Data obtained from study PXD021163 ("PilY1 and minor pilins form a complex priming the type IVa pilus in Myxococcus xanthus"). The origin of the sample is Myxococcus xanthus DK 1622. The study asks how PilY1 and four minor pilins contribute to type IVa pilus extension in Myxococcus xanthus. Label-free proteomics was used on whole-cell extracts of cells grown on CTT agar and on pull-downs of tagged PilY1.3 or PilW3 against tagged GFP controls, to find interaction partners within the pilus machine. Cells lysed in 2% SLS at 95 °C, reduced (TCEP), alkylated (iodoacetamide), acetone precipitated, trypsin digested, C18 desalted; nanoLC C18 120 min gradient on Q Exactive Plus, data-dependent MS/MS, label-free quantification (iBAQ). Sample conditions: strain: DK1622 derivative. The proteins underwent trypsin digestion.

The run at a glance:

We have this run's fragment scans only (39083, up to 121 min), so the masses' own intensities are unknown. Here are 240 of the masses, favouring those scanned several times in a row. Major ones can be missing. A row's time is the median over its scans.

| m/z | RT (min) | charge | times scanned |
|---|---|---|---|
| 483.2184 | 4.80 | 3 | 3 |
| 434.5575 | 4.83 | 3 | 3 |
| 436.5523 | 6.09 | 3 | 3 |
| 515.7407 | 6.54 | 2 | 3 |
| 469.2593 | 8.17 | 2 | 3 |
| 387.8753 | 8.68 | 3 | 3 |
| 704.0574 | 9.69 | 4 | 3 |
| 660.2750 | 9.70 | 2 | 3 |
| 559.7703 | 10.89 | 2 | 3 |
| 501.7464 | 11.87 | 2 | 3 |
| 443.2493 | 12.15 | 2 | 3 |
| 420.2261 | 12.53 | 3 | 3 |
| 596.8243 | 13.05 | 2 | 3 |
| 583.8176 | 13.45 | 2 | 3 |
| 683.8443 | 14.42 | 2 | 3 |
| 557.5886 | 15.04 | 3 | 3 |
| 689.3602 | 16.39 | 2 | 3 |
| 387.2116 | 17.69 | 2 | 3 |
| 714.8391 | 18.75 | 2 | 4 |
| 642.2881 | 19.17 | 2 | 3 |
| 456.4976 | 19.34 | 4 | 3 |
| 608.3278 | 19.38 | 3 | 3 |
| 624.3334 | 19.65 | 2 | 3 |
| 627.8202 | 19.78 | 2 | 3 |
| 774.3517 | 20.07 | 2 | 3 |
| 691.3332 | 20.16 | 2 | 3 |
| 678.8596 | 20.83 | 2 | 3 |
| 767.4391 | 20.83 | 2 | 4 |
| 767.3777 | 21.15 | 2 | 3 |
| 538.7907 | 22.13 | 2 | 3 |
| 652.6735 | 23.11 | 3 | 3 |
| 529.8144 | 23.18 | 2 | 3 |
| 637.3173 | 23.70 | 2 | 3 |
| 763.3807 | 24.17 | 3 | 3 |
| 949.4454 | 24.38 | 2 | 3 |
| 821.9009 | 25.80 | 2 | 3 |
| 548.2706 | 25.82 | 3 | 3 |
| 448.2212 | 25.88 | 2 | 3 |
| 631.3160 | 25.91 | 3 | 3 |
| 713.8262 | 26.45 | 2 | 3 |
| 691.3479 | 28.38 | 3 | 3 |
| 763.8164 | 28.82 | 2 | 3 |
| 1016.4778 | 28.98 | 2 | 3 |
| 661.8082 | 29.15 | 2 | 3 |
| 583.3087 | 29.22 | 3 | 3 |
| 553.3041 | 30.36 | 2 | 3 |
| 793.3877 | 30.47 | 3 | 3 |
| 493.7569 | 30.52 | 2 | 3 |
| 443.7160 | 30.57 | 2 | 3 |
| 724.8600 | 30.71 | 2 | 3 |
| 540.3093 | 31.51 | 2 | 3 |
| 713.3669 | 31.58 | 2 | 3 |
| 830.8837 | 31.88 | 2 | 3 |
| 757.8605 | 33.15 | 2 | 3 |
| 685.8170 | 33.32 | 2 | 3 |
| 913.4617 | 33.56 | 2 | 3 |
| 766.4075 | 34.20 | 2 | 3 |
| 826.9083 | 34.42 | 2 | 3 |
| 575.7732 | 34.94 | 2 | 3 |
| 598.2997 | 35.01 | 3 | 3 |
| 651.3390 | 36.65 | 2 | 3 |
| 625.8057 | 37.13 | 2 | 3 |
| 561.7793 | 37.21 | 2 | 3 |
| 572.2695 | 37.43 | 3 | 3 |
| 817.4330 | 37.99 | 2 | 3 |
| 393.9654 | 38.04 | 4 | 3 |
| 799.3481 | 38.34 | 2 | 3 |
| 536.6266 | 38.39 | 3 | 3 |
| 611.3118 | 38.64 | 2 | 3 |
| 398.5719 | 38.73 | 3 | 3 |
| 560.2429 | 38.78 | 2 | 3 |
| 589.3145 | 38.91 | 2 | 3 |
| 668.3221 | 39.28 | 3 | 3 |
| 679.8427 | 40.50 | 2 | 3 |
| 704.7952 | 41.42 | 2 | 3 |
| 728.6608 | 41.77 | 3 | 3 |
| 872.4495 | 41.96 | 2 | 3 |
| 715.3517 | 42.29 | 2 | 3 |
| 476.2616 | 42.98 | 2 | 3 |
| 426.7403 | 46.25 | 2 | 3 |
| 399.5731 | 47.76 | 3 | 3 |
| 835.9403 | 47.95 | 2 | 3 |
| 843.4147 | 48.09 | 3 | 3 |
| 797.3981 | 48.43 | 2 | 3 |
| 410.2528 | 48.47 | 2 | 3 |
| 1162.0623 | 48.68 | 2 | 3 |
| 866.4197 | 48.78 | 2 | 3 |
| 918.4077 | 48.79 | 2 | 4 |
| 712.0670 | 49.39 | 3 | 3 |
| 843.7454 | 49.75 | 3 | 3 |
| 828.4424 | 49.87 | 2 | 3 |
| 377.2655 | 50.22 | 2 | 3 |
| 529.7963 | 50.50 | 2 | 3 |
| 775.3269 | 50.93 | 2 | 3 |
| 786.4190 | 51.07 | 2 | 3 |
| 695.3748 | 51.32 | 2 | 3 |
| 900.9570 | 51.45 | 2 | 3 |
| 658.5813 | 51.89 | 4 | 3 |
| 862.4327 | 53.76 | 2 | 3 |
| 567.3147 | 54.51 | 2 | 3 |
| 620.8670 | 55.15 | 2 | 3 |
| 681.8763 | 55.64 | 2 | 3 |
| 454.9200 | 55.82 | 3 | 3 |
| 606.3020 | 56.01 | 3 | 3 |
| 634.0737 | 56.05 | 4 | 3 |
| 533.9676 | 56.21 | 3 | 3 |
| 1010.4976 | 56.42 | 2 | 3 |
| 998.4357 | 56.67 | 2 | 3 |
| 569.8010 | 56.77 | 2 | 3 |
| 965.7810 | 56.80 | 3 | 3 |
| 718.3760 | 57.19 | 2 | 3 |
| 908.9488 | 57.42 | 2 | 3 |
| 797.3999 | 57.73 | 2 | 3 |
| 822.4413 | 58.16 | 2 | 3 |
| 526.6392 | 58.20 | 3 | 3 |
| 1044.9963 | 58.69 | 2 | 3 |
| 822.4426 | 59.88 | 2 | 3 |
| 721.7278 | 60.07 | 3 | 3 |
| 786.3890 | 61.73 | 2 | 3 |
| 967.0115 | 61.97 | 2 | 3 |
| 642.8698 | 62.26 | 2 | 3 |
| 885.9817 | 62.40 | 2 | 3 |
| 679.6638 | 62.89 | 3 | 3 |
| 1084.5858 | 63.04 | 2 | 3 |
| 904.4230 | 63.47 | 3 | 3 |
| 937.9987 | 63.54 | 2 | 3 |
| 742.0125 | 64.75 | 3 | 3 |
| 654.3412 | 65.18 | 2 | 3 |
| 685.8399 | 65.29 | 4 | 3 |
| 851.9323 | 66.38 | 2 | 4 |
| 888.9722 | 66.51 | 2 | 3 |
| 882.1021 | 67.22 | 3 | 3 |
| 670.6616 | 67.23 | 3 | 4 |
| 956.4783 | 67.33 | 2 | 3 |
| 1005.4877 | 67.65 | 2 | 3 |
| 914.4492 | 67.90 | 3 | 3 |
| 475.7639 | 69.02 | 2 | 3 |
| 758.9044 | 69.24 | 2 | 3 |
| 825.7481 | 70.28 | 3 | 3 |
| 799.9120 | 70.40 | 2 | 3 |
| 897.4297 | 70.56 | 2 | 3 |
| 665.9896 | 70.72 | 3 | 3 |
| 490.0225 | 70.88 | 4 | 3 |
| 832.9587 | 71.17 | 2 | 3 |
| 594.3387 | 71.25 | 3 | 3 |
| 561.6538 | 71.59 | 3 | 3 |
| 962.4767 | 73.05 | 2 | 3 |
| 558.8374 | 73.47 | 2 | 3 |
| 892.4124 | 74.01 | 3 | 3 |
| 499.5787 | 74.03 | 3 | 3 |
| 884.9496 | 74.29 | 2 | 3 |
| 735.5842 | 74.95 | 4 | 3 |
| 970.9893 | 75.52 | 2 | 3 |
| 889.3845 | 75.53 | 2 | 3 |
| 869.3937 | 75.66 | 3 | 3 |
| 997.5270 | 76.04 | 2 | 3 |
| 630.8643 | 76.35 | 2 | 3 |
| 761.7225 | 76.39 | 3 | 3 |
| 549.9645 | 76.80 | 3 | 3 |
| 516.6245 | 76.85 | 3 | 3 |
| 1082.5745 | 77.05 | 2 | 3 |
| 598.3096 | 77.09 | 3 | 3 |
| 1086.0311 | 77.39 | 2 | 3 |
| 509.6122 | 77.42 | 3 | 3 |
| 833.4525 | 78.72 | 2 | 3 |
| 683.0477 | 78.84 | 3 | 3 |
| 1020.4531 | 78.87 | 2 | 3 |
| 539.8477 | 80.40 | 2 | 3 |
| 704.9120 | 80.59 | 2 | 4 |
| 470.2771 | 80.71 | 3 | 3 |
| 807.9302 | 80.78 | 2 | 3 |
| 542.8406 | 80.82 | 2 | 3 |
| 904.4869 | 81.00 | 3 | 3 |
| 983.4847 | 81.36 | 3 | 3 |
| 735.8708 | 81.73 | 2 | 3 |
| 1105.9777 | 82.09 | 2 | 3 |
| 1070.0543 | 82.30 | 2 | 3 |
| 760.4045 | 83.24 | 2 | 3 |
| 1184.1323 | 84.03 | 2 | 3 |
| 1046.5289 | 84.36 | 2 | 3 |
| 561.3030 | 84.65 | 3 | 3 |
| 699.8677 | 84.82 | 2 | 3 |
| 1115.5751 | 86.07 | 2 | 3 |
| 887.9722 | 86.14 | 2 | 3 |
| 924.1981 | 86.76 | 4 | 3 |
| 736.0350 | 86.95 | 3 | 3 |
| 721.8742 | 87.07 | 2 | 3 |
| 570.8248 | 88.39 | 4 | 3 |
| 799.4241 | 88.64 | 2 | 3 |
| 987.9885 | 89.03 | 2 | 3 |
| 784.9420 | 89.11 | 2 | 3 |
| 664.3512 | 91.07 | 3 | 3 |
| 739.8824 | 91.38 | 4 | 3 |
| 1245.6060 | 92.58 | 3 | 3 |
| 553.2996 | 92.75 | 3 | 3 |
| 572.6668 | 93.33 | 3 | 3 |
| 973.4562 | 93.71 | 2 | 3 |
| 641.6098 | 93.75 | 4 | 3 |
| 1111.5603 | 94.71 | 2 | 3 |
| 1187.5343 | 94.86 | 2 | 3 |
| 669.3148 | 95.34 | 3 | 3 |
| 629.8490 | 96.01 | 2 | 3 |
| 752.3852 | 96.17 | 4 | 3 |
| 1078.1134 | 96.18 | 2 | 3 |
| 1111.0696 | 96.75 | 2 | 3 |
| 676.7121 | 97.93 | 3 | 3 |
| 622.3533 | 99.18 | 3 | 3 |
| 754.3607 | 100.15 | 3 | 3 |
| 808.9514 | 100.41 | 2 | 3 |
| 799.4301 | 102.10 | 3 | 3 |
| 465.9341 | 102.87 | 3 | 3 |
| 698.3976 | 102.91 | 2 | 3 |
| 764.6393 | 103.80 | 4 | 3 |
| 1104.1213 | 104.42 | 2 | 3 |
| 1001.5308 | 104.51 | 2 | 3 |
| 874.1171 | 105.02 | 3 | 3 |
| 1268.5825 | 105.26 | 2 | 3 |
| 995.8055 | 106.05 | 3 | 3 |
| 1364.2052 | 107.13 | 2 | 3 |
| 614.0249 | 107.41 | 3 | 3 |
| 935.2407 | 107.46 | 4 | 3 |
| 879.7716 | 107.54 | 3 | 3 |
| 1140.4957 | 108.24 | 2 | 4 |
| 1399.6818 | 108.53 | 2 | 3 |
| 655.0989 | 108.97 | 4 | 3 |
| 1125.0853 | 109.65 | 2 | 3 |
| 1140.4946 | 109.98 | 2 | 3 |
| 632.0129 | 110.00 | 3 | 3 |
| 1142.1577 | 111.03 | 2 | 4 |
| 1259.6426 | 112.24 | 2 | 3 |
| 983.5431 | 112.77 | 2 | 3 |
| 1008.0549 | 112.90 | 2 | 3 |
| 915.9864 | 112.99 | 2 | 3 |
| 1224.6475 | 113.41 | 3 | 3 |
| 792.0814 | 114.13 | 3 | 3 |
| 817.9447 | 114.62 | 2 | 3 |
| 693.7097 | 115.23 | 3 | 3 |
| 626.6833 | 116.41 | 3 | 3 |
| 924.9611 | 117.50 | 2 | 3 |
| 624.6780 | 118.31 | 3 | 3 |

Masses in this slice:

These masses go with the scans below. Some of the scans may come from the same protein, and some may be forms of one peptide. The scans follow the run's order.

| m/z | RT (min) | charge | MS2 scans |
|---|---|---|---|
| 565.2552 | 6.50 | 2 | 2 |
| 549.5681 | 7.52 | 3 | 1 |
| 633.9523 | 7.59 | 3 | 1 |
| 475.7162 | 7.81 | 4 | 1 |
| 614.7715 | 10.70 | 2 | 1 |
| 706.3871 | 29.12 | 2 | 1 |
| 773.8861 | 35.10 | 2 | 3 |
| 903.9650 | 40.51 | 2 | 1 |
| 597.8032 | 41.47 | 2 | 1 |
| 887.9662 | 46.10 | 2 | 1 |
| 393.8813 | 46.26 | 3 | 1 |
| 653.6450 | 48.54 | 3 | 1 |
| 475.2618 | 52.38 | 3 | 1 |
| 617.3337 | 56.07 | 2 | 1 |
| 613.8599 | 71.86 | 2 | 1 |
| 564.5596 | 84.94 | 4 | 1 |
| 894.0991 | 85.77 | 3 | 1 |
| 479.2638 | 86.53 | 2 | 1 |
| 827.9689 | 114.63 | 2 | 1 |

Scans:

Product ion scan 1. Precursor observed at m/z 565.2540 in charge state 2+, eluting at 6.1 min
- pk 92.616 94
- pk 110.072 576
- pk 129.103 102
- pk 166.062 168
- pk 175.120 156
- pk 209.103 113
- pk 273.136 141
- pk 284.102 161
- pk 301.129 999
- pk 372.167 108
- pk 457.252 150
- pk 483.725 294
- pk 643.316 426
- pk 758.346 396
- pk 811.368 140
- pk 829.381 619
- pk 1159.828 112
Assignment: YHAN[Deamidated]GEPNAR (99%)
Assignments:
| m/z | ion |
|---|---|
| 175.12 | y1 |
| 457.25 | y4 |
| 643.32 | y6 |
| 758.35 | y7 |
| 829.38 | y8 |
| 483.73 | y9++ |
| 301.13 | b2 |
| 372.17 | b3 |
| 811.37 | y8-H2O |
| 273.14 | a2 |
| 209.10 | internal-HA |
| 110.07 | H immonium |

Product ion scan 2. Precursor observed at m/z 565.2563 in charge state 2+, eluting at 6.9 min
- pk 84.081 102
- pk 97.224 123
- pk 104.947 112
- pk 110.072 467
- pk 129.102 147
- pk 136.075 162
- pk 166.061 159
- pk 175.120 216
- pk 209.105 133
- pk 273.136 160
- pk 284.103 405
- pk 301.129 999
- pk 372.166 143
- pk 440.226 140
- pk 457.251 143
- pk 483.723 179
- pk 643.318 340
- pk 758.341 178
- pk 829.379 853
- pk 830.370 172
Same precursor as scan 1. Recurring here: that scan's b2, b3, y1, y4, y6, y7, y8 and y9++.
Assignment: YHAN[Deamidated]GEPNAR (99%)
Assignments:
| m/z | ion |
|---|---|
| 175.12 | y1 |
| 457.25 | y4 |
| 643.32 | y6 |
| 758.34 | y7 |
| 829.38 | y8 |
| 483.72 | y9++ |
| 301.13 | b2 |
| 372.17 | b3 |
| 440.23 | y4-NH3 |
| 273.14 | a2 |
| 209.11 | internal-HA |
| 110.07 | H immonium |
| 136.08 | Y immonium |

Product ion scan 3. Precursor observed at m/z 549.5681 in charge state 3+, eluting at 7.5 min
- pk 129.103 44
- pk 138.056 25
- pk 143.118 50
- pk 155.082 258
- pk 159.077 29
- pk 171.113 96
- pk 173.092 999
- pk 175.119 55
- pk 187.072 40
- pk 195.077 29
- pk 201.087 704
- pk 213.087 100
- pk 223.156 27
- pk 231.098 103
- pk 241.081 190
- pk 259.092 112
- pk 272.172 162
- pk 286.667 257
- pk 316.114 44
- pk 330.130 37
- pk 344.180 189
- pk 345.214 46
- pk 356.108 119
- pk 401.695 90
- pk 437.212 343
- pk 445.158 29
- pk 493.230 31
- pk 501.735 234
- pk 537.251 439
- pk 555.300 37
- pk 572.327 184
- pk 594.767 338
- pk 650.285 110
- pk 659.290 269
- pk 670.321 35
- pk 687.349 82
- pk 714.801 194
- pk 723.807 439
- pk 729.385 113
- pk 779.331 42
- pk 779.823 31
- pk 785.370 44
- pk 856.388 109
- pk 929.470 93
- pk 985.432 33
Assignment: AEEEDAEADDSGRPR (99%)
Assignments:
| m/z | ion |
|---|---|
| 175.12 | y1 |
| 272.17 | y2 |
| 572.33 | y5 |
| 286.67 | y5++ |
| 687.35 | y6 |
| 344.18 | y6++ |
| 401.70 | y7++ |
| 437.21 | y8++ |
| 501.74 | y9++ |
| 537.25 | y10++ |
| 594.77 | y11++ |
| 659.29 | y12++ |
| 723.81 | y13++ |
| 201.09 | b2 |
| 330.13 | b3 |
| 555.30 | y5-NH3 |
| 670.32 | y6-NH3 |
| 856.39 | y8-NH3 |
| 985.43 | y9-NH3 |
| 650.29 | y12-H2O++ |
| 714.80 | y13-H2O++ |
| 779.33 | y14-H2O++ |
| 779.82 | y14-NH3++ |
| 173.09 | a2 |
| 159.08 | internal-DA-CO |
| 187.07 | internal-DA |
| 231.10 | internal-EE-CO |
| 241.08 | internal-EE-H2O |
| 259.09 | internal-EE |
| 316.11 | internal-EDA |
| 445.16 | internal-EEDA |

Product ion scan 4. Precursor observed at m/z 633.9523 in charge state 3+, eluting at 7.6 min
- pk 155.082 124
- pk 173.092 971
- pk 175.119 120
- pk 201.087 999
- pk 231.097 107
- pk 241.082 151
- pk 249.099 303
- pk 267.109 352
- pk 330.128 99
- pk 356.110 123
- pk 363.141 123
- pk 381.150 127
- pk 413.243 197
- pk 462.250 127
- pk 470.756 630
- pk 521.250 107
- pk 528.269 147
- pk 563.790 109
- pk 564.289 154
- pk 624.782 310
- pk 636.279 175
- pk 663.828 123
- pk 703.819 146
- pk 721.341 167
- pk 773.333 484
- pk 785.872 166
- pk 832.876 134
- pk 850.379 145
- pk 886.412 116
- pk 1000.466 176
Relative to scan 3, the neutral mass is about 253.15 Da heavier. Shared peaks include scan 3's b2, b3 and y1. Shifted by that mass, divided by the ion's charge: scan 3's y5++ to 413.24 (y7++ here), y6++ to 470.76 (y8++ here), y7++ to 528.27 (y9++ here), y8++ to 563.79 (y10++ here), y10++ to 663.83 (y12++ here).
Assignment: AEEEDAEADDSGRPRPR (99%)
Assignments:
| m/z | ion |
|---|---|
| 175.12 | y1 |
| 413.24 | y7++ |
| 470.76 | y8++ |
| 528.27 | y9++ |
| 563.79 | y10++ |
| 663.83 | y12++ |
| 721.34 | y13++ |
| 850.38 | y15++ |
| 201.09 | b2 |
| 330.13 | b3 |
| 173.09 | a2 |

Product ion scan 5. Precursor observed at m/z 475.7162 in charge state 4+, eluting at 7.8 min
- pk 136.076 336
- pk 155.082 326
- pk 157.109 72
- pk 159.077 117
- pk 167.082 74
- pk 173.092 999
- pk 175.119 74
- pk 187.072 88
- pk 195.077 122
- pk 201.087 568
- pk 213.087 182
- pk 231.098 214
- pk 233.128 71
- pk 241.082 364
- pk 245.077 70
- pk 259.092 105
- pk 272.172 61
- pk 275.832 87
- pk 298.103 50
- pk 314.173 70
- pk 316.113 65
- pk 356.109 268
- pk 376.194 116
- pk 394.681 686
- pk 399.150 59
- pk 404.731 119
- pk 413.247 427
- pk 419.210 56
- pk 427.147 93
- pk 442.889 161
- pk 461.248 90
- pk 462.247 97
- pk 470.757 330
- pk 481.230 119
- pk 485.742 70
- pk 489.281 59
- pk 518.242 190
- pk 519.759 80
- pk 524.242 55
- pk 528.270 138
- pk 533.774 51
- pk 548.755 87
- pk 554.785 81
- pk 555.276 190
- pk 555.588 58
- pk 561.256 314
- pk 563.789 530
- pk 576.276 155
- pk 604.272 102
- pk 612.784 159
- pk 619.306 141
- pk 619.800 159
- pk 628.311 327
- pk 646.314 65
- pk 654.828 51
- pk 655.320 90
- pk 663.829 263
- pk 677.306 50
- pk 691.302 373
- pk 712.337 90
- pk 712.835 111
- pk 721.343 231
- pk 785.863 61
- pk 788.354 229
The same neutral mass as scan 4, at another charge and at about the same time. Recurring here: that scan's b2, y1, y7++, y8++, y9++, y10++, y12++ and y13++.
Assignment: AEEEDAEADDSGRPRPR (99%)
Assignments:
| m/z | ion |
|---|---|
| 175.12 | y1 |
| 272.17 | y2 |
| 413.25 | y7++ |
| 275.83 | y7+++ |
| 470.76 | y8++ |
| 314.17 | y8+++ |
| 528.27 | y9++ |
| 563.79 | y10++ |
| 376.19 | y10+++ |
| 628.31 | y11++ |
| 419.21 | y11+++ |
| 663.83 | y12++ |
| 442.89 | y12+++ |
| 721.34 | y13++ |
| 481.23 | y13+++ |
| 785.86 | y14++ |
| 524.24 | y14+++ |
| 201.09 | b2 |
| 157.11 | y1-H2O |
| 404.73 | y7-NH3++ |
| 462.25 | y8-NH3++ |
| 519.76 | y9-NH3++ |
| 554.79 | y10-H2O++ |
| 555.28 | y10-NH3++ |
| 619.31 | y11-H2O++ |
| 619.80 | y11-NH3++ |
| 654.83 | y12-H2O++ |
| 655.32 | y12-NH3++ |
| 712.34 | y13-H2O++ |
| 712.84 | y13-NH3++ |
| 173.09 | a2 |
| 159.08 | internal-DA-CO |
| 187.07 | internal-DA |
| 231.10 | internal-EE-CO |
| 241.08 | internal-EE-H2O |
| 245.08 | internal-ED |
| 259.09 | internal-EE |
| 298.10 | internal-EDA-H2O |
| 316.11 | internal-EDA |

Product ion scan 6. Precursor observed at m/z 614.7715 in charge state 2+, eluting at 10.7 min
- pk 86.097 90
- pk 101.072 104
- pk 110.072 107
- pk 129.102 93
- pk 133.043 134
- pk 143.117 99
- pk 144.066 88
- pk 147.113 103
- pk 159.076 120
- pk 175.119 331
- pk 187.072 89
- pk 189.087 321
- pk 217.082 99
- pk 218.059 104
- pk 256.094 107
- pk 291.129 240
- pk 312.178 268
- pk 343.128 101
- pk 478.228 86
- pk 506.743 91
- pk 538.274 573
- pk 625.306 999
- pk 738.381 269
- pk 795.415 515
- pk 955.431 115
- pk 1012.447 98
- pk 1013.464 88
Assignment: DTGC[Carbamidomethyl]GISPEHR (99%)
Assignments:
| m/z | ion |
|---|---|
| 175.12 | y1 |
| 312.18 | y2 |
| 538.27 | y4 |
| 625.31 | y5 |
| 738.38 | y6 |
| 795.42 | y7 |
| 955.43 | y8 |
| 478.23 | y8++ |
| 1012.45 | y9 |
| 506.74 | y9++ |
| 217.08 | b2 |
| 256.09 | b3-H2O |
| 189.09 | a2 |
| 159.08 | internal-TG |
| 218.06 | internal-GC[Carbamidomethyl] |
| 86.10 | L/I immonium |
| 110.07 | H immonium |
| 133.04 | C(cam) immonium |

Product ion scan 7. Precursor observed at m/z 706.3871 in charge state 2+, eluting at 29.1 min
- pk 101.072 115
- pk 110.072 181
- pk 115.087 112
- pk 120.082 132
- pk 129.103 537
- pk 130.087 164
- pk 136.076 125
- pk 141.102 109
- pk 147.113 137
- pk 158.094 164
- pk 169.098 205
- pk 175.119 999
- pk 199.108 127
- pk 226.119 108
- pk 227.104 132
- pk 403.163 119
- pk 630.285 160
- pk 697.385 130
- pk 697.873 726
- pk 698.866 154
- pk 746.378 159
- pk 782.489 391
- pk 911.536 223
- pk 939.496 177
Assignment: RTNEEPLVQAVR (90%)
Assignments:
| m/z | ion |
|---|---|
| 175.12 | y1 |
| 782.49 | y7 |
| 911.54 | y8 |
| 630.29 | b5 |
| 939.50 | b8 |
| 158.09 | y1-NH3 |
| 697.39 | parent-H2O++ |
| 697.87 | parent-NH3++ |
| 199.11 | internal-EP-CO |
| 227.10 | internal-EP |
| 101.07 | Q immonium |

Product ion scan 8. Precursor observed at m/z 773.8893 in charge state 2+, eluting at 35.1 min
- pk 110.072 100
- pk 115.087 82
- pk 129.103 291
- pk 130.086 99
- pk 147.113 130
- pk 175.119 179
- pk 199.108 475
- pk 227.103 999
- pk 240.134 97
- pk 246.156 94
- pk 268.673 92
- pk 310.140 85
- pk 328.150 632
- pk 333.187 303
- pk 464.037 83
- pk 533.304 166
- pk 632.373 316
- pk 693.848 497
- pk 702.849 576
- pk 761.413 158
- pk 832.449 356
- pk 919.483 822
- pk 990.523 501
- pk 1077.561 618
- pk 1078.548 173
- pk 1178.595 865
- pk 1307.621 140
Assignment: AAPETSASAEVSITGR (99%)
Assignments:
| m/z | ion |
|---|---|
| 175.12 | y1 |
| 333.19 | y3 |
| 533.30 | y5 |
| 632.37 | y6 |
| 761.41 | y7 |
| 832.45 | y8 |
| 919.48 | y9 |
| 990.52 | y10 |
| 1077.56 | y11 |
| 1178.60 | y12 |
| 702.85 | y14++ |
| 240.13 | b3 |
| 693.85 | y14-H2O++ |
| 115.09 | a2 |
| 199.11 | internal-PE-CO |
| 227.10 | internal-PE |
| 310.14 | internal-PET-H2O |
| 328.15 | internal-PET |

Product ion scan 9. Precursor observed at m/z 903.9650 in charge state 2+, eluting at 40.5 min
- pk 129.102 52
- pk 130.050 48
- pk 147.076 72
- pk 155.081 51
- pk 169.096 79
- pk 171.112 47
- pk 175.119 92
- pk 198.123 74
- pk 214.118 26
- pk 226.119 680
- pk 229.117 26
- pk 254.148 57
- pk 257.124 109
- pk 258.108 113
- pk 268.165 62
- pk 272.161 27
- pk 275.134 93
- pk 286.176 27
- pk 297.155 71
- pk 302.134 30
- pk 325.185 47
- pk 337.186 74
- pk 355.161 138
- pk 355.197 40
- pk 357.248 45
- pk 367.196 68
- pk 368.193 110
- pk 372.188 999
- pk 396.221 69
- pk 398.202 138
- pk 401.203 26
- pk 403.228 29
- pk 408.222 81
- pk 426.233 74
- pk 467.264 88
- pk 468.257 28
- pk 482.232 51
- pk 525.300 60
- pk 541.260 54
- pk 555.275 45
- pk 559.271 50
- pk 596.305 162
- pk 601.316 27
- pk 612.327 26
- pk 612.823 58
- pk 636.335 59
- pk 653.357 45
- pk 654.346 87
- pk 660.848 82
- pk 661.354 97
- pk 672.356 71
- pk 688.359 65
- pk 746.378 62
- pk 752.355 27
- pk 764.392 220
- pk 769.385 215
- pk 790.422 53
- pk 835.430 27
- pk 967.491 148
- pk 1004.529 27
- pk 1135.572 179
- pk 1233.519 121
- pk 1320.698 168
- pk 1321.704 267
Assignment: LTAVESAPAPTPTAQPQQ (90%)
Assignments:
| m/z | ion |
|---|---|
| 147.08 | y1 |
| 275.13 | y2 |
| 372.19 | y3 |
| 769.39 | y7 |
| 967.49 | y9 |
| 1135.57 | y11 |
| 286.18 | b3 |
| 601.32 | b6 |
| 672.36 | b7 |
| 130.05 | y1-NH3 |
| 257.12 | y2-H2O |
| 258.11 | y2-NH3 |
| 355.16 | y3-NH3 |
| 482.23 | y4-H2O |
| 752.36 | y7-NH3 |
| 268.17 | b3-H2O |
| 654.35 | b7-H2O |
| 254.15 | internal-TAV-H2O |
| 272.16 | internal-TAV |
| 297.16 | internal-AQP |
| 337.19 | internal-APAP |
| 367.20 | internal-PAPT |
| 398.20 | internal-PTAQ |
| 401.20 | internal-TAVE |
| 596.31 | internal-PTPTAQ |

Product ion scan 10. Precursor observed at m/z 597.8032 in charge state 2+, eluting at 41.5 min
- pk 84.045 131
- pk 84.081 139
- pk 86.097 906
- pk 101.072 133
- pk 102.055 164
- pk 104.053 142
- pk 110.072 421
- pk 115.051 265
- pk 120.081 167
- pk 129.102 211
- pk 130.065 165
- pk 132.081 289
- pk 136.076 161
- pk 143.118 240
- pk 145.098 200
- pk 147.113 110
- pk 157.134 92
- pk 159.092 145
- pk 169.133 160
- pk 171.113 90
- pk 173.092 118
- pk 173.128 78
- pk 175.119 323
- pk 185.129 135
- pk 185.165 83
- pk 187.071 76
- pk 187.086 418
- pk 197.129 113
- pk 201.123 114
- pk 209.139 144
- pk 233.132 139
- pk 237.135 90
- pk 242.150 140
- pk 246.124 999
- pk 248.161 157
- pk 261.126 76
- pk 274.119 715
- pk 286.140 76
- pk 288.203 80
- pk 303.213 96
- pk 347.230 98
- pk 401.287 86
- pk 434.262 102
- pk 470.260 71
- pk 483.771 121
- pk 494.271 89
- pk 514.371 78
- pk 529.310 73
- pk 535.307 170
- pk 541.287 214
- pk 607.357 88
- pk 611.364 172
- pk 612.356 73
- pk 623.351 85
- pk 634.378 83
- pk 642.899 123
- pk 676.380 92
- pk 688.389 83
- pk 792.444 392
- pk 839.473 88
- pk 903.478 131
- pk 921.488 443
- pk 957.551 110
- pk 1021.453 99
Assignment: SWEGTVTSVTK (99%)
Assignments:
| m/z | ion |
|---|---|
| 147.11 | y1 |
| 248.16 | y2 |
| 347.23 | y3 |
| 434.26 | y4 |
| 535.31 | y5 |
| 634.38 | y6 |
| 792.44 | y8 |
| 921.49 | y9 |
| 274.12 | b2 |
| 129.10 | y1-H2O |
| 903.48 | y9-H2O |
| 246.12 | a2 |
| 84.05 | E-H2O immonium |
| 84.08 | K-NH3 immonium |
| 102.06 | E immonium |
| 159.09 | W immonium |

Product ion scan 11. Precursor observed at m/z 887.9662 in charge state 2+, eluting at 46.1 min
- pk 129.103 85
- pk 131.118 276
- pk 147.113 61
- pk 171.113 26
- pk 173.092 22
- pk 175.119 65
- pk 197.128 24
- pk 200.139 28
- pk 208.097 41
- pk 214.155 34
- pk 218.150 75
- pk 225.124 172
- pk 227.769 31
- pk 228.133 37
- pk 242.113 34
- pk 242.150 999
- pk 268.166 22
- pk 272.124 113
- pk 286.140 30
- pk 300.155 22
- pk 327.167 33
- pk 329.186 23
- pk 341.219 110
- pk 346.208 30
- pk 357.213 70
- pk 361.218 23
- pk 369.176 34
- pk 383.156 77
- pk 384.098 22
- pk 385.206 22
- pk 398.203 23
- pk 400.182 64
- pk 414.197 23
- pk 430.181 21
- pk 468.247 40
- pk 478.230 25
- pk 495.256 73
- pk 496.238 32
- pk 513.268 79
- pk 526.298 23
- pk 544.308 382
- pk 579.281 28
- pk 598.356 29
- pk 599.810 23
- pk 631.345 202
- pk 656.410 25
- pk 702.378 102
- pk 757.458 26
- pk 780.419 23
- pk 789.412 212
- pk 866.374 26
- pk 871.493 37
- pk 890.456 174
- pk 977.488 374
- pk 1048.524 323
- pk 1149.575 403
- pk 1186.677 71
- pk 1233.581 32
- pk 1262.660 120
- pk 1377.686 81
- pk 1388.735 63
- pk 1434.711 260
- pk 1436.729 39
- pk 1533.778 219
Assignment: LQVGDLTASTSASPTQAK (99%)
Assignments:
| m/z | ion |
|---|---|
| 147.11 | y1 |
| 218.15 | y2 |
| 346.21 | y3 |
| 544.31 | y5 |
| 631.35 | y6 |
| 702.38 | y7 |
| 789.41 | y8 |
| 890.46 | y9 |
| 977.49 | y10 |
| 1048.52 | y11 |
| 1149.58 | y12 |
| 1262.66 | y13 |
| 1377.69 | y14 |
| 1434.71 | y15 |
| 1533.78 | y16 |
| 242.15 | b2 |
| 341.22 | b3 |
| 513.27 | b5 |
| 129.10 | y1-H2O |
| 200.14 | y2-H2O |
| 329.19 | y3-NH3 |
| 526.30 | y5-H2O |
| 225.12 | b2-NH3 |
| 495.26 | b5-H2O |
| 496.24 | b5-NH3 |
| 780.42 | b8-H2O |
| 214.16 | a2 |
| 228.13 | internal-QV |
| 272.12 | internal-VGD |
| 286.14 | internal-GDL |
| 327.17 | internal-PTQ |
| 385.21 | internal-VGDL |
| 398.20 | internal-PTQA |
| 400.18 | internal-QVGD |
| 414.20 | internal-SPTQ |
Probable co-eluting peptide: ATSEDSTTINTPVVSVR/2 at m/z 888.95, with b2 173.09, y1 175.12, y3 361.22, y6 656.41, y7 757.46, y11 1186.68, y13 1388.74

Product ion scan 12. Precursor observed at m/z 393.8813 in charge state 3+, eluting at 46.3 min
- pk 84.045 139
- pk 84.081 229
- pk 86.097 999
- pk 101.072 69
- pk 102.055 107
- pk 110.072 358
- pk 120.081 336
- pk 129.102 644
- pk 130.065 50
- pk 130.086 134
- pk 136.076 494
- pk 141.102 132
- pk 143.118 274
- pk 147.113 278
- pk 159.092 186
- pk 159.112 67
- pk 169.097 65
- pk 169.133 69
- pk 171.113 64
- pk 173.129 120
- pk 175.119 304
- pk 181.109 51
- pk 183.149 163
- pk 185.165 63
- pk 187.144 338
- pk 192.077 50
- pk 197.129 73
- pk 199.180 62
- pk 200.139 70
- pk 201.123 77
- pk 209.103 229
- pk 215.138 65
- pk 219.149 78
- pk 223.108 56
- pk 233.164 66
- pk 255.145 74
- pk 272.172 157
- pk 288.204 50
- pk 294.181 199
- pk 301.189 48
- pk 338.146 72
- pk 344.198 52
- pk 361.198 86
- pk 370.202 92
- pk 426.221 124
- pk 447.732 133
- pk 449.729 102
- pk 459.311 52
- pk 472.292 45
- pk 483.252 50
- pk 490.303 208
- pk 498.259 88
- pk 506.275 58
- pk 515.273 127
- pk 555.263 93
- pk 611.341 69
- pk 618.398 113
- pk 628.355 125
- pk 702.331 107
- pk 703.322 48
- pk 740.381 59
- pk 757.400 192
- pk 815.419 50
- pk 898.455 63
Assignment: APLGTELHWR (98%)
Assignments:
| m/z | ion |
|---|---|
| 175.12 | y1 |
| 361.20 | y2 |
| 498.26 | y3 |
| 611.34 | y4 |
| 740.38 | y5 |
| 898.46 | y7 |
| 449.73 | y7++ |
| 506.28 | y8++ |
| 370.20 | y9+++ |
| 169.10 | b2 |
| 141.10 | a2 |
| 84.05 | E-H2O immonium |
| 86.10 | L/I immonium |
| 102.06 | E immonium |
| 110.07 | H immonium |
| 159.09 | W immonium |
Probable co-eluting peptide: YSLLFEGGHR/3 at m/z 393.54, with y4 426.22, y5 555.26, y6 702.33, y7 815.42

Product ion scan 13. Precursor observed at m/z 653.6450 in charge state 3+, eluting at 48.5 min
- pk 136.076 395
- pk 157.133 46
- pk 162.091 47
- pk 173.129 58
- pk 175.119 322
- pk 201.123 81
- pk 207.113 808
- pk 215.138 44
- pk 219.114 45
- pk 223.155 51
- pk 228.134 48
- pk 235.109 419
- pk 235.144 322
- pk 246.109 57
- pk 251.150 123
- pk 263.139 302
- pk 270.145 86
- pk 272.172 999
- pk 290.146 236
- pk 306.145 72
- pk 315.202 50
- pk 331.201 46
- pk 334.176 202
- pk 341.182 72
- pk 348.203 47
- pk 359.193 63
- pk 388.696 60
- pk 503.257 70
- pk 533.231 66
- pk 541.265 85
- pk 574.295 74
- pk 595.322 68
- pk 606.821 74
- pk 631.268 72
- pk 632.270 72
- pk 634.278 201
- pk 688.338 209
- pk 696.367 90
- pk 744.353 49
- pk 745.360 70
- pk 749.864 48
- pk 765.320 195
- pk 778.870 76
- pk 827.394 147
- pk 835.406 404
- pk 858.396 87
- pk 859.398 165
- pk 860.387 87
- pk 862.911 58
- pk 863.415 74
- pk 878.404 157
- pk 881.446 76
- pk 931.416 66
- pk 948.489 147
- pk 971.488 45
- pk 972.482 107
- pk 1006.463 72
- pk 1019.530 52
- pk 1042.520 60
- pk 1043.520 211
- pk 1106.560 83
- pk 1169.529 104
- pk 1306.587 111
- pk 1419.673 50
Assignment: SFAPHLHYQLMTQDDR (99%)
Assignments:
| m/z | ion |
|---|---|
| 175.12 | y1 |
| 290.15 | y2 |
| 533.23 | y4 |
| 634.28 | y5 |
| 765.32 | y6 |
| 878.40 | y7 |
| 1006.46 | y8 |
| 1169.53 | y9 |
| 1306.59 | y10 |
| 1419.67 | y11 |
| 778.87 | y12++ |
| 827.39 | y13++ |
| 862.91 | y14++ |
| 235.11 | b2 |
| 306.15 | b3 |
| 541.27 | b9++ |
| 860.39 | y7-H2O |
| 207.11 | a2 |
| 219.11 | internal-FA |
| 223.16 | internal-HL-CO |
| 251.15 | internal-HL |
| 348.20 | internal-PHL |
| 136.08 | Y immonium |
| 863.42 | y14++ M+1 |

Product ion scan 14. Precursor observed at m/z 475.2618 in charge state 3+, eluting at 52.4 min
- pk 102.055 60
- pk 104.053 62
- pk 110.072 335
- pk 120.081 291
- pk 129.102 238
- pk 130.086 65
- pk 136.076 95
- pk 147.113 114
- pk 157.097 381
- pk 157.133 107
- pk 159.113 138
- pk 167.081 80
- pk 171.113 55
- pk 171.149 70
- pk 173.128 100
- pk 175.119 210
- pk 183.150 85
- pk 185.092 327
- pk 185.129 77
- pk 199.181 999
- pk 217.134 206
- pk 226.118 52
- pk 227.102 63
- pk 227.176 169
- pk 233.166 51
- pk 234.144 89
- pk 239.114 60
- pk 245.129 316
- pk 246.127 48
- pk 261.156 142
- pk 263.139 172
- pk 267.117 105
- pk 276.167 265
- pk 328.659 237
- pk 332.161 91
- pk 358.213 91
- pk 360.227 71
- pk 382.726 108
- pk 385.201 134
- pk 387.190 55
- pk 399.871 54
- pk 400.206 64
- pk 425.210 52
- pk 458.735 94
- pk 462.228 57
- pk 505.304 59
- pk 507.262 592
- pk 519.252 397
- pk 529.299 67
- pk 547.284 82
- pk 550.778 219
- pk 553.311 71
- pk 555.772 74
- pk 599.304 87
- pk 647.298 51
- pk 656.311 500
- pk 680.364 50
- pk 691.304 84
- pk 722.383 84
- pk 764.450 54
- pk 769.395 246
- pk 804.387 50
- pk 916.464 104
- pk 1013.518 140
Assignment: LIPSPFLHGGETR (99%)
Assignments:
| m/z | ion |
|---|---|
| 175.12 | y1 |
| 276.17 | y2 |
| 462.23 | y4 |
| 519.25 | y5 |
| 656.31 | y6 |
| 328.66 | y6++ |
| 769.40 | y7 |
| 385.20 | y7++ |
| 916.46 | y8 |
| 458.74 | y8++ |
| 1013.52 | y9 |
| 507.26 | y9++ |
| 550.78 | y10++ |
| 599.30 | y11++ |
| 399.87 | y11+++ |
| 227.18 | b2 |
| 199.18 | a2 |
| 157.10 | internal-PS-CO |
| 167.08 | internal-PS-H2O |
| 185.09 | internal-PS |
| 217.13 | internal-PF-CO |
| 245.13 | internal-PF |
| 332.16 | internal-SPF |
| 358.21 | internal-PFL |
| 102.06 | E immonium |
| 110.07 | H immonium |
| 120.08 | F immonium |
| 400.21 | y11+++ M+1 |

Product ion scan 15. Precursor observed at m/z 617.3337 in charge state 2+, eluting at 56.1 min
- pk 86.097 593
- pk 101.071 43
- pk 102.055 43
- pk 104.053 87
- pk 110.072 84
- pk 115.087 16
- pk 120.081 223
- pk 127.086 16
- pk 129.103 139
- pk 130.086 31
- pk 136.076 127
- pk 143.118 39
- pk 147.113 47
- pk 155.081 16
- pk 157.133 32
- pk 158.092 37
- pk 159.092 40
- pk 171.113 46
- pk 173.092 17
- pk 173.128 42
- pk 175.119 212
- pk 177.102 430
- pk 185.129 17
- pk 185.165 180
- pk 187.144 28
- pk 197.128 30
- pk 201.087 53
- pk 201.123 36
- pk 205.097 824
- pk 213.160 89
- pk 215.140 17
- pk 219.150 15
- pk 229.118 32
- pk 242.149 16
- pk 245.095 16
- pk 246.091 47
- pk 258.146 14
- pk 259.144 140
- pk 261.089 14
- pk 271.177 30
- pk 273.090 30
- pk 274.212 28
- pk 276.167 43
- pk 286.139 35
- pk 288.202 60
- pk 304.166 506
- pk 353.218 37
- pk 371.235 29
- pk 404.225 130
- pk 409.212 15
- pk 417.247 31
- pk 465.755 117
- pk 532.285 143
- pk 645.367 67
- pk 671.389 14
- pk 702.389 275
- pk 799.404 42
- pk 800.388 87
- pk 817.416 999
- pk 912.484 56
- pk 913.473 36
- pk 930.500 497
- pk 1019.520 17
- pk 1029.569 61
Assignment: GFVLDGLQGATR (99%)
Assignments:
| m/z | ion |
|---|---|
| 175.12 | y1 |
| 276.17 | y2 |
| 404.23 | y4 |
| 645.37 | y6 |
| 817.42 | y8 |
| 409.21 | y8++ |
| 930.50 | y9 |
| 465.76 | y9++ |
| 1029.57 | y10 |
| 205.10 | b2 |
| 304.17 | b3 |
| 417.25 | b4 |
| 702.39 | b7 |
| 158.09 | y1-NH3 |
| 799.40 | y8-H2O |
| 800.39 | y8-NH3 |
| 912.48 | y9-H2O |
| 913.47 | y9-NH3 |
| 177.10 | a2 |
| 143.12 | internal-GL-CO |
| 155.08 | internal-AT-H2O |
| 171.11 | internal-GL |
| 173.09 | internal-AT |
| 185.17 | internal-VL-CO |
| 201.12 | internal-LD-CO |
| 213.16 | internal-VL |
| 229.12 | internal-LD |
| 242.15 | internal-LQ |
| 286.14 | internal-LDG |
| 86.10 | L/I immonium |
| 101.07 | Q immonium |
| 120.08 | F immonium |

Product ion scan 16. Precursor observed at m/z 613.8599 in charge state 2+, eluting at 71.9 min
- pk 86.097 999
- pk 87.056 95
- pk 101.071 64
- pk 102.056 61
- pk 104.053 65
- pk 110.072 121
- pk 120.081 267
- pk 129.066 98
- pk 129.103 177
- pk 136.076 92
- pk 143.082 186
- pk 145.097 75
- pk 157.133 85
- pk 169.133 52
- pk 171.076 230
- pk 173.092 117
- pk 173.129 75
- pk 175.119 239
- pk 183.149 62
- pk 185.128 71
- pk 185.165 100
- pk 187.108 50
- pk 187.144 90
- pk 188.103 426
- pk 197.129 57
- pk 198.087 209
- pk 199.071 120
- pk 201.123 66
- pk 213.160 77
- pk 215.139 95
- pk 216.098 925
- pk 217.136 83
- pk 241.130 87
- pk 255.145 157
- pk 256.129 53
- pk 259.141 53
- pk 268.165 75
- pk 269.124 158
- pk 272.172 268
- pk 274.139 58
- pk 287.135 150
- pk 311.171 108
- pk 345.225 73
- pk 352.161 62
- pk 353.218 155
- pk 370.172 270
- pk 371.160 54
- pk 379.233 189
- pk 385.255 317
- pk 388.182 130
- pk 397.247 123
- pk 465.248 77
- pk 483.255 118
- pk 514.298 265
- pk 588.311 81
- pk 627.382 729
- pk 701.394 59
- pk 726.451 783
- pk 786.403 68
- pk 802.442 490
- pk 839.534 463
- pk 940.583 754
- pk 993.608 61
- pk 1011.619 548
Assignment: NTATLVLELPR (99%)
Assignments:
| m/z | ion |
|---|---|
| 175.12 | y1 |
| 272.17 | y2 |
| 385.26 | y3 |
| 514.30 | y4 |
| 627.38 | y5 |
| 726.45 | y6 |
| 839.53 | y7 |
| 940.58 | y8 |
| 1011.62 | y9 |
| 216.10 | b2 |
| 287.14 | b3 |
| 388.18 | b4 |
| 255.15 | y2-NH3 |
| 993.61 | y9-H2O |
| 198.09 | b2-H2O |
| 199.07 | b2-NH3 |
| 269.12 | b3-H2O |
| 370.17 | b4-H2O |
| 371.16 | b4-NH3 |
| 483.26 | b5-H2O |
| 87.06 | a1 |
| 188.10 | a2 |
| 259.14 | a3 |
| 145.10 | internal-TA-CO |
| 173.09 | internal-TA |
| 185.17 | internal-LV-CO |
| 187.14 | internal-TL-CO |
| 197.13 | internal-TL-H2O |
| 213.16 | internal-LV |
| 215.14 | internal-TL |
| 256.13 | internal-TAT-H2O |
| 274.14 | internal-TAT |
| 86.10 | L/I immonium |
| 102.06 | E immonium |

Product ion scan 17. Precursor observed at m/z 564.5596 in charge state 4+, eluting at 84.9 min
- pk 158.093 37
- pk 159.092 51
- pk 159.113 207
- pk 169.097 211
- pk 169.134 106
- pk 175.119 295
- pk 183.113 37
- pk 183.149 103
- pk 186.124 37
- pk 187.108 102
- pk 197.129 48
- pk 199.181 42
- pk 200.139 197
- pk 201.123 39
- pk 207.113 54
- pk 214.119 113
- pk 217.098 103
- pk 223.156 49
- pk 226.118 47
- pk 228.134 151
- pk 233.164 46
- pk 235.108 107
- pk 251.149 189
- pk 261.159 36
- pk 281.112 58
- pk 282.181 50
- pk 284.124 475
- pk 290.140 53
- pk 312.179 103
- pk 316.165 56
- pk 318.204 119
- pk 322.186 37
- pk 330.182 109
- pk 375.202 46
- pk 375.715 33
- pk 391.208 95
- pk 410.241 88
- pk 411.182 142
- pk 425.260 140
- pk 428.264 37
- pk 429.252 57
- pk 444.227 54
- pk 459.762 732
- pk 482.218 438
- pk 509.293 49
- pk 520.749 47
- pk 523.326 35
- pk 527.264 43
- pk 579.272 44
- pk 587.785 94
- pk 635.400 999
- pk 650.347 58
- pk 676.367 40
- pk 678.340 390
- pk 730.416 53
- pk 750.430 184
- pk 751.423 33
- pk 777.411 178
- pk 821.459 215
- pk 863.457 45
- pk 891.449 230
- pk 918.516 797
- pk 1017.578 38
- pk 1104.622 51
Assignment: LHC[Carbamidomethyl]APVVNLFSVPADPILHR (99%)
Assignments:
| m/z | ion |
|---|---|
| 175.12 | y1 |
| 312.18 | y2 |
| 425.26 | y3 |
| 635.40 | y5 |
| 318.20 | y5++ |
| 750.43 | y6 |
| 375.72 | y6++ |
| 821.46 | y7 |
| 918.52 | y8 |
| 459.76 | y8++ |
| 1017.58 | y9 |
| 509.29 | y9++ |
| 1104.62 | y10 |
| 251.15 | b2 |
| 411.18 | b3 |
| 482.22 | b4 |
| 579.27 | b5 |
| 290.14 | b5++ |
| 678.34 | b6 |
| 777.41 | b7 |
| 891.45 | b8 |
| 158.09 | y1-NH3 |
| 261.16 | y4-NH3++ |
| 223.16 | a2 |
| 650.35 | a6 |
| 863.46 | a8 |
| 159.11 | internal-SV-CO |
| 169.10 | internal-AP |
| 169.13 | internal-PV-CO |
| 186.12 | internal-VN-CO |
| 187.11 | internal-SV |
| 197.13 | internal-PV |
| 200.14 | internal-NL-CO |
| 207.11 | internal-FS-CO |
| 214.12 | internal-VN |
| 217.10 | internal-FS-H2O |
| 228.13 | internal-NL |
| 235.11 | internal-FS |
| 284.12 | internal-PAD |
| 375.20 | internal-NLF |
| 410.24 | internal-PVVN |
| 523.33 | internal-PVVNL |

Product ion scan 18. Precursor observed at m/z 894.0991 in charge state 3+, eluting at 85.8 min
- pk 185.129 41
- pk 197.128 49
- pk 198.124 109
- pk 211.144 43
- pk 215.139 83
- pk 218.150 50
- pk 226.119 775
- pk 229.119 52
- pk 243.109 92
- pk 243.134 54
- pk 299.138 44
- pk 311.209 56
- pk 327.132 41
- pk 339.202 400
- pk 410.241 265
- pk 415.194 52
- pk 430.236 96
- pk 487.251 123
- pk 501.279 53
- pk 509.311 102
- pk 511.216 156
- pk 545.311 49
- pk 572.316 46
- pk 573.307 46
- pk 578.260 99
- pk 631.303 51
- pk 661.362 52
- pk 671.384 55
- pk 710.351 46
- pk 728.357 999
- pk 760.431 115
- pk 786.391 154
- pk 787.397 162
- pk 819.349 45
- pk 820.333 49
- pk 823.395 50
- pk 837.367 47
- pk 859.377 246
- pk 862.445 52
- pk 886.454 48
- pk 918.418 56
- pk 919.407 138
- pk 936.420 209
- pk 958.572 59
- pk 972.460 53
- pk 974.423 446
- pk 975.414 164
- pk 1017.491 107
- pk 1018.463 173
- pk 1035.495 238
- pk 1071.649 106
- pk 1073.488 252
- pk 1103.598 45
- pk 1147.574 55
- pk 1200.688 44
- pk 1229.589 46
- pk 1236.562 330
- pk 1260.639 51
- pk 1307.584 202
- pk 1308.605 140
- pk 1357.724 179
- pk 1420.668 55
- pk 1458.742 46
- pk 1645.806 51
Assignment: TANQYGMAVVPQIAYVDMPGSGPDAK (99%)
Assignments:
| m/z | ion |
|---|---|
| 218.15 | y2 |
| 430.24 | y4 |
| 487.25 | y5 |
| 631.30 | y7 |
| 728.36 | y8 |
| 974.42 | y10 |
| 1073.49 | y11 |
| 1236.56 | y12 |
| 1307.58 | y13 |
| 1420.67 | y14 |
| 1645.81 | y16 |
| 823.40 | y16++ |
| 415.19 | b4 |
| 578.26 | b5 |
| 837.37 | b8 |
| 936.42 | b9 |
| 1035.50 | b10 |
| 710.35 | y8-H2O |
| 819.35 | b8-H2O |
| 820.33 | b8-NH3 |
| 918.42 | b9-H2O |
| 919.41 | b9-NH3 |
| 1017.49 | b10-H2O |
| 1018.46 | b10-NH3 |
| 185.13 | internal-IA |
| 197.13 | internal-VP |
| 198.12 | internal-PQ-CO |
| 226.12 | internal-PQ |
| 243.11 | internal-NQ |
| 339.20 | internal-PQI |
| 410.24 | internal-PQIA |
| 511.22 | internal-PGSGPD |
| 573.31 | internal-PQIAY |

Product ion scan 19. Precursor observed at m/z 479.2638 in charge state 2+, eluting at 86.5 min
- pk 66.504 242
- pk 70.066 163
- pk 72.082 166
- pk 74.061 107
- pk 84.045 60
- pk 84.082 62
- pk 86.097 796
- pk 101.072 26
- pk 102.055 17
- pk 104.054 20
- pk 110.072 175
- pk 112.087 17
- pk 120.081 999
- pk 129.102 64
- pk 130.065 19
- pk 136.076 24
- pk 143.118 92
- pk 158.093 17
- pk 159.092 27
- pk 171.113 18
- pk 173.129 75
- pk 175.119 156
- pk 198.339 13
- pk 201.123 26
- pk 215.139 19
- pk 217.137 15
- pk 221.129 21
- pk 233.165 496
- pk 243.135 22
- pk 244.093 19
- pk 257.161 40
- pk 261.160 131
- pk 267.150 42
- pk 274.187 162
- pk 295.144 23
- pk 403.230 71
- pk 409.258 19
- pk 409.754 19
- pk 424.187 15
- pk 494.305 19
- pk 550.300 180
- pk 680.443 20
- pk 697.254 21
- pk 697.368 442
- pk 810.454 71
Assignment: FLFFEVR (99%)
Assignments:
| m/z | ion |
|---|---|
| 175.12 | y1 |
| 274.19 | y2 |
| 403.23 | y3 |
| 550.30 | y4 |
| 697.37 | y5 |
| 810.45 | y6 |
| 261.16 | b2 |
| 158.09 | y1-NH3 |
| 257.16 | y2-NH3 |
| 233.17 | a2 |
| 267.15 | internal-FF-CO |
| 295.14 | internal-FF |
| 424.19 | internal-FFE |
| 72.08 | V immonium |
| 84.05 | E-H2O immonium |
| 86.10 | L/I immonium |
| 102.06 | E immonium |
| 112.09 | R-NH3 immonium |
| 120.08 | F immonium |

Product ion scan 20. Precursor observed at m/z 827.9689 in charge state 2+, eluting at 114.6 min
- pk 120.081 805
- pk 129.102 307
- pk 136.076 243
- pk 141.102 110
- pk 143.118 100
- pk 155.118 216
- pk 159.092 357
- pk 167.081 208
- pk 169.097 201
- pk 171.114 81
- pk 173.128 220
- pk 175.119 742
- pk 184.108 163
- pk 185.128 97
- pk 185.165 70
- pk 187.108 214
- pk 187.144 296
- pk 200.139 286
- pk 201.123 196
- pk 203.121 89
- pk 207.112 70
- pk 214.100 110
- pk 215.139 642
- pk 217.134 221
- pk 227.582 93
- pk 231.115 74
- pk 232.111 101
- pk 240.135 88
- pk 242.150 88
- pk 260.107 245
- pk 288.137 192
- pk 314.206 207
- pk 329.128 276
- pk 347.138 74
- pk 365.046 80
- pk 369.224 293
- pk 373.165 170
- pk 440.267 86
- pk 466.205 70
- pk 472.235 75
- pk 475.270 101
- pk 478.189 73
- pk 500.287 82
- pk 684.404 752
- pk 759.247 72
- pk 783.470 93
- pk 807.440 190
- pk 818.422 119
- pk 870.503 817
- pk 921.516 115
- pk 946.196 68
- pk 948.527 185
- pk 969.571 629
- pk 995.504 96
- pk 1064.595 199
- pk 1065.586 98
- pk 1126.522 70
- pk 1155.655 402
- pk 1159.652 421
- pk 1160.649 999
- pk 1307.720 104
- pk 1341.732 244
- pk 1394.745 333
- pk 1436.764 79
Assignment: TLVWWVSVPGEILR (99%)
Assignments:
| m/z | ion |
|---|---|
| 175.12 | y1 |
| 684.40 | y6 |
| 783.47 | y7 |
| 870.50 | y8 |
| 969.57 | y9 |
| 1155.66 | y10 |
| 1341.73 | y11 |
| 215.14 | b2 |
| 314.21 | b3 |
| 500.29 | b4 |
| 187.14 | a2 |
| 472.24 | internal-VWW |
| 159.09 | W immonium |

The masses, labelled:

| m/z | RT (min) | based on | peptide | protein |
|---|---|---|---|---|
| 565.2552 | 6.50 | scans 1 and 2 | YHAN[Deamidated]GEPNAR | M23 peptidase domain protein (Q1D6H6) |
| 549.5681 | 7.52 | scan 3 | AEEEDAEADDSGRPR | Lipoprotein (Q1DC33) |
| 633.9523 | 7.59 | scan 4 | AEEEDAEADDSGRPRPR | Lipoprotein (Q1DC33) |
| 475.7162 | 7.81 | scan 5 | AEEEDAEADDSGRPRPR | Lipoprotein (Q1DC33) |
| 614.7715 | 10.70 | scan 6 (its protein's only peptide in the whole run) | DTGC[Carbamidomethyl]GISPEHR | histidine kinase (Q1DDT4) (rests on one peptide) |
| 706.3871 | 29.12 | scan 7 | RTNEEPLVQAVR | M23 peptidase domain protein (Q1D6H6) |
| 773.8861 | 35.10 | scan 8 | AAPETSASAEVSITGR | Lipoprotein (Q1DC33) |
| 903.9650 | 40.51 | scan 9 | LTAVESAPAPTPTAQPQQ | Lipoprotein (Q1DC33) |
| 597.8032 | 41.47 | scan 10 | SWEGTVTSVTK | Lipoprotein (Q1DC33) |
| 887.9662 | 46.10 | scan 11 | LQVGDLTASTSASPTQAK | ImpG/VasA (Q1D301) |
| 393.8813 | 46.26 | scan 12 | APLGTELHWR | ImpG/VasA (Q1D301) |
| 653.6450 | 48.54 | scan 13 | SFAPHLHYQLMTQDDR | M23 peptidase domain protein (Q1D6H6) |
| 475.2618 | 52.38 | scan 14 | LIPSPFLHGGETR | Hydrolase, alpha/beta fold family (Q1DFS1) |
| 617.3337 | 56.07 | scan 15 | GFVLDGLQGATR | Lipoprotein (Q1DC33) |
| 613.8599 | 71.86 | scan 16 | NTATLVLELPR | Lipoprotein (Q1DC33) |
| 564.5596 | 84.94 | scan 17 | LHC[Carbamidomethyl]APVVNLFSVPADPILHR | ImpG/VasA (Q1D301) |
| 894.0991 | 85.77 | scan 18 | TANQYGMAVVPQIAYVDMPGSGPDAK | Hydrolase, alpha/beta fold family (Q1DFS1) |
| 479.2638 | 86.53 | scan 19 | FLFFEVR | ImpG/VasA (Q1D301) |
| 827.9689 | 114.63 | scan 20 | TLVWWVSVPGEILR | M23 peptidase domain protein (Q1D6H6) |

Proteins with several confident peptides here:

- Scans 1, 2, 7, 13 and 20: 4 peptides of M23 peptidase domain protein (MXAN_3554, Q1D6H6). These scans cover residues 158-171, 182-193, 208-217 and 331-346 of its 388 residues.
- Scans 3, 4, 5, 8, 9, 10, 15 and 16: 7 peptides of Lipoprotein (MXAN_1539, Q1DC33). These scans cover residues 151-173, 251-283, 295-305 and 324-341 of its 341 residues.
- Scans 11, 12, 17 and 19: 4 peptides of ImpG/VasA (MXAN_4811, Q1D301). These scans cover residues 246-252, 288-307, 415-432 and 445-454 of its 583 residues.
- Scans 14 and 18: 2 peptides of Hydrolase, alpha/beta fold family (MXAN_0220, Q1DFS1). These scans cover residues 57-82 and 286-298 of its 396 residues.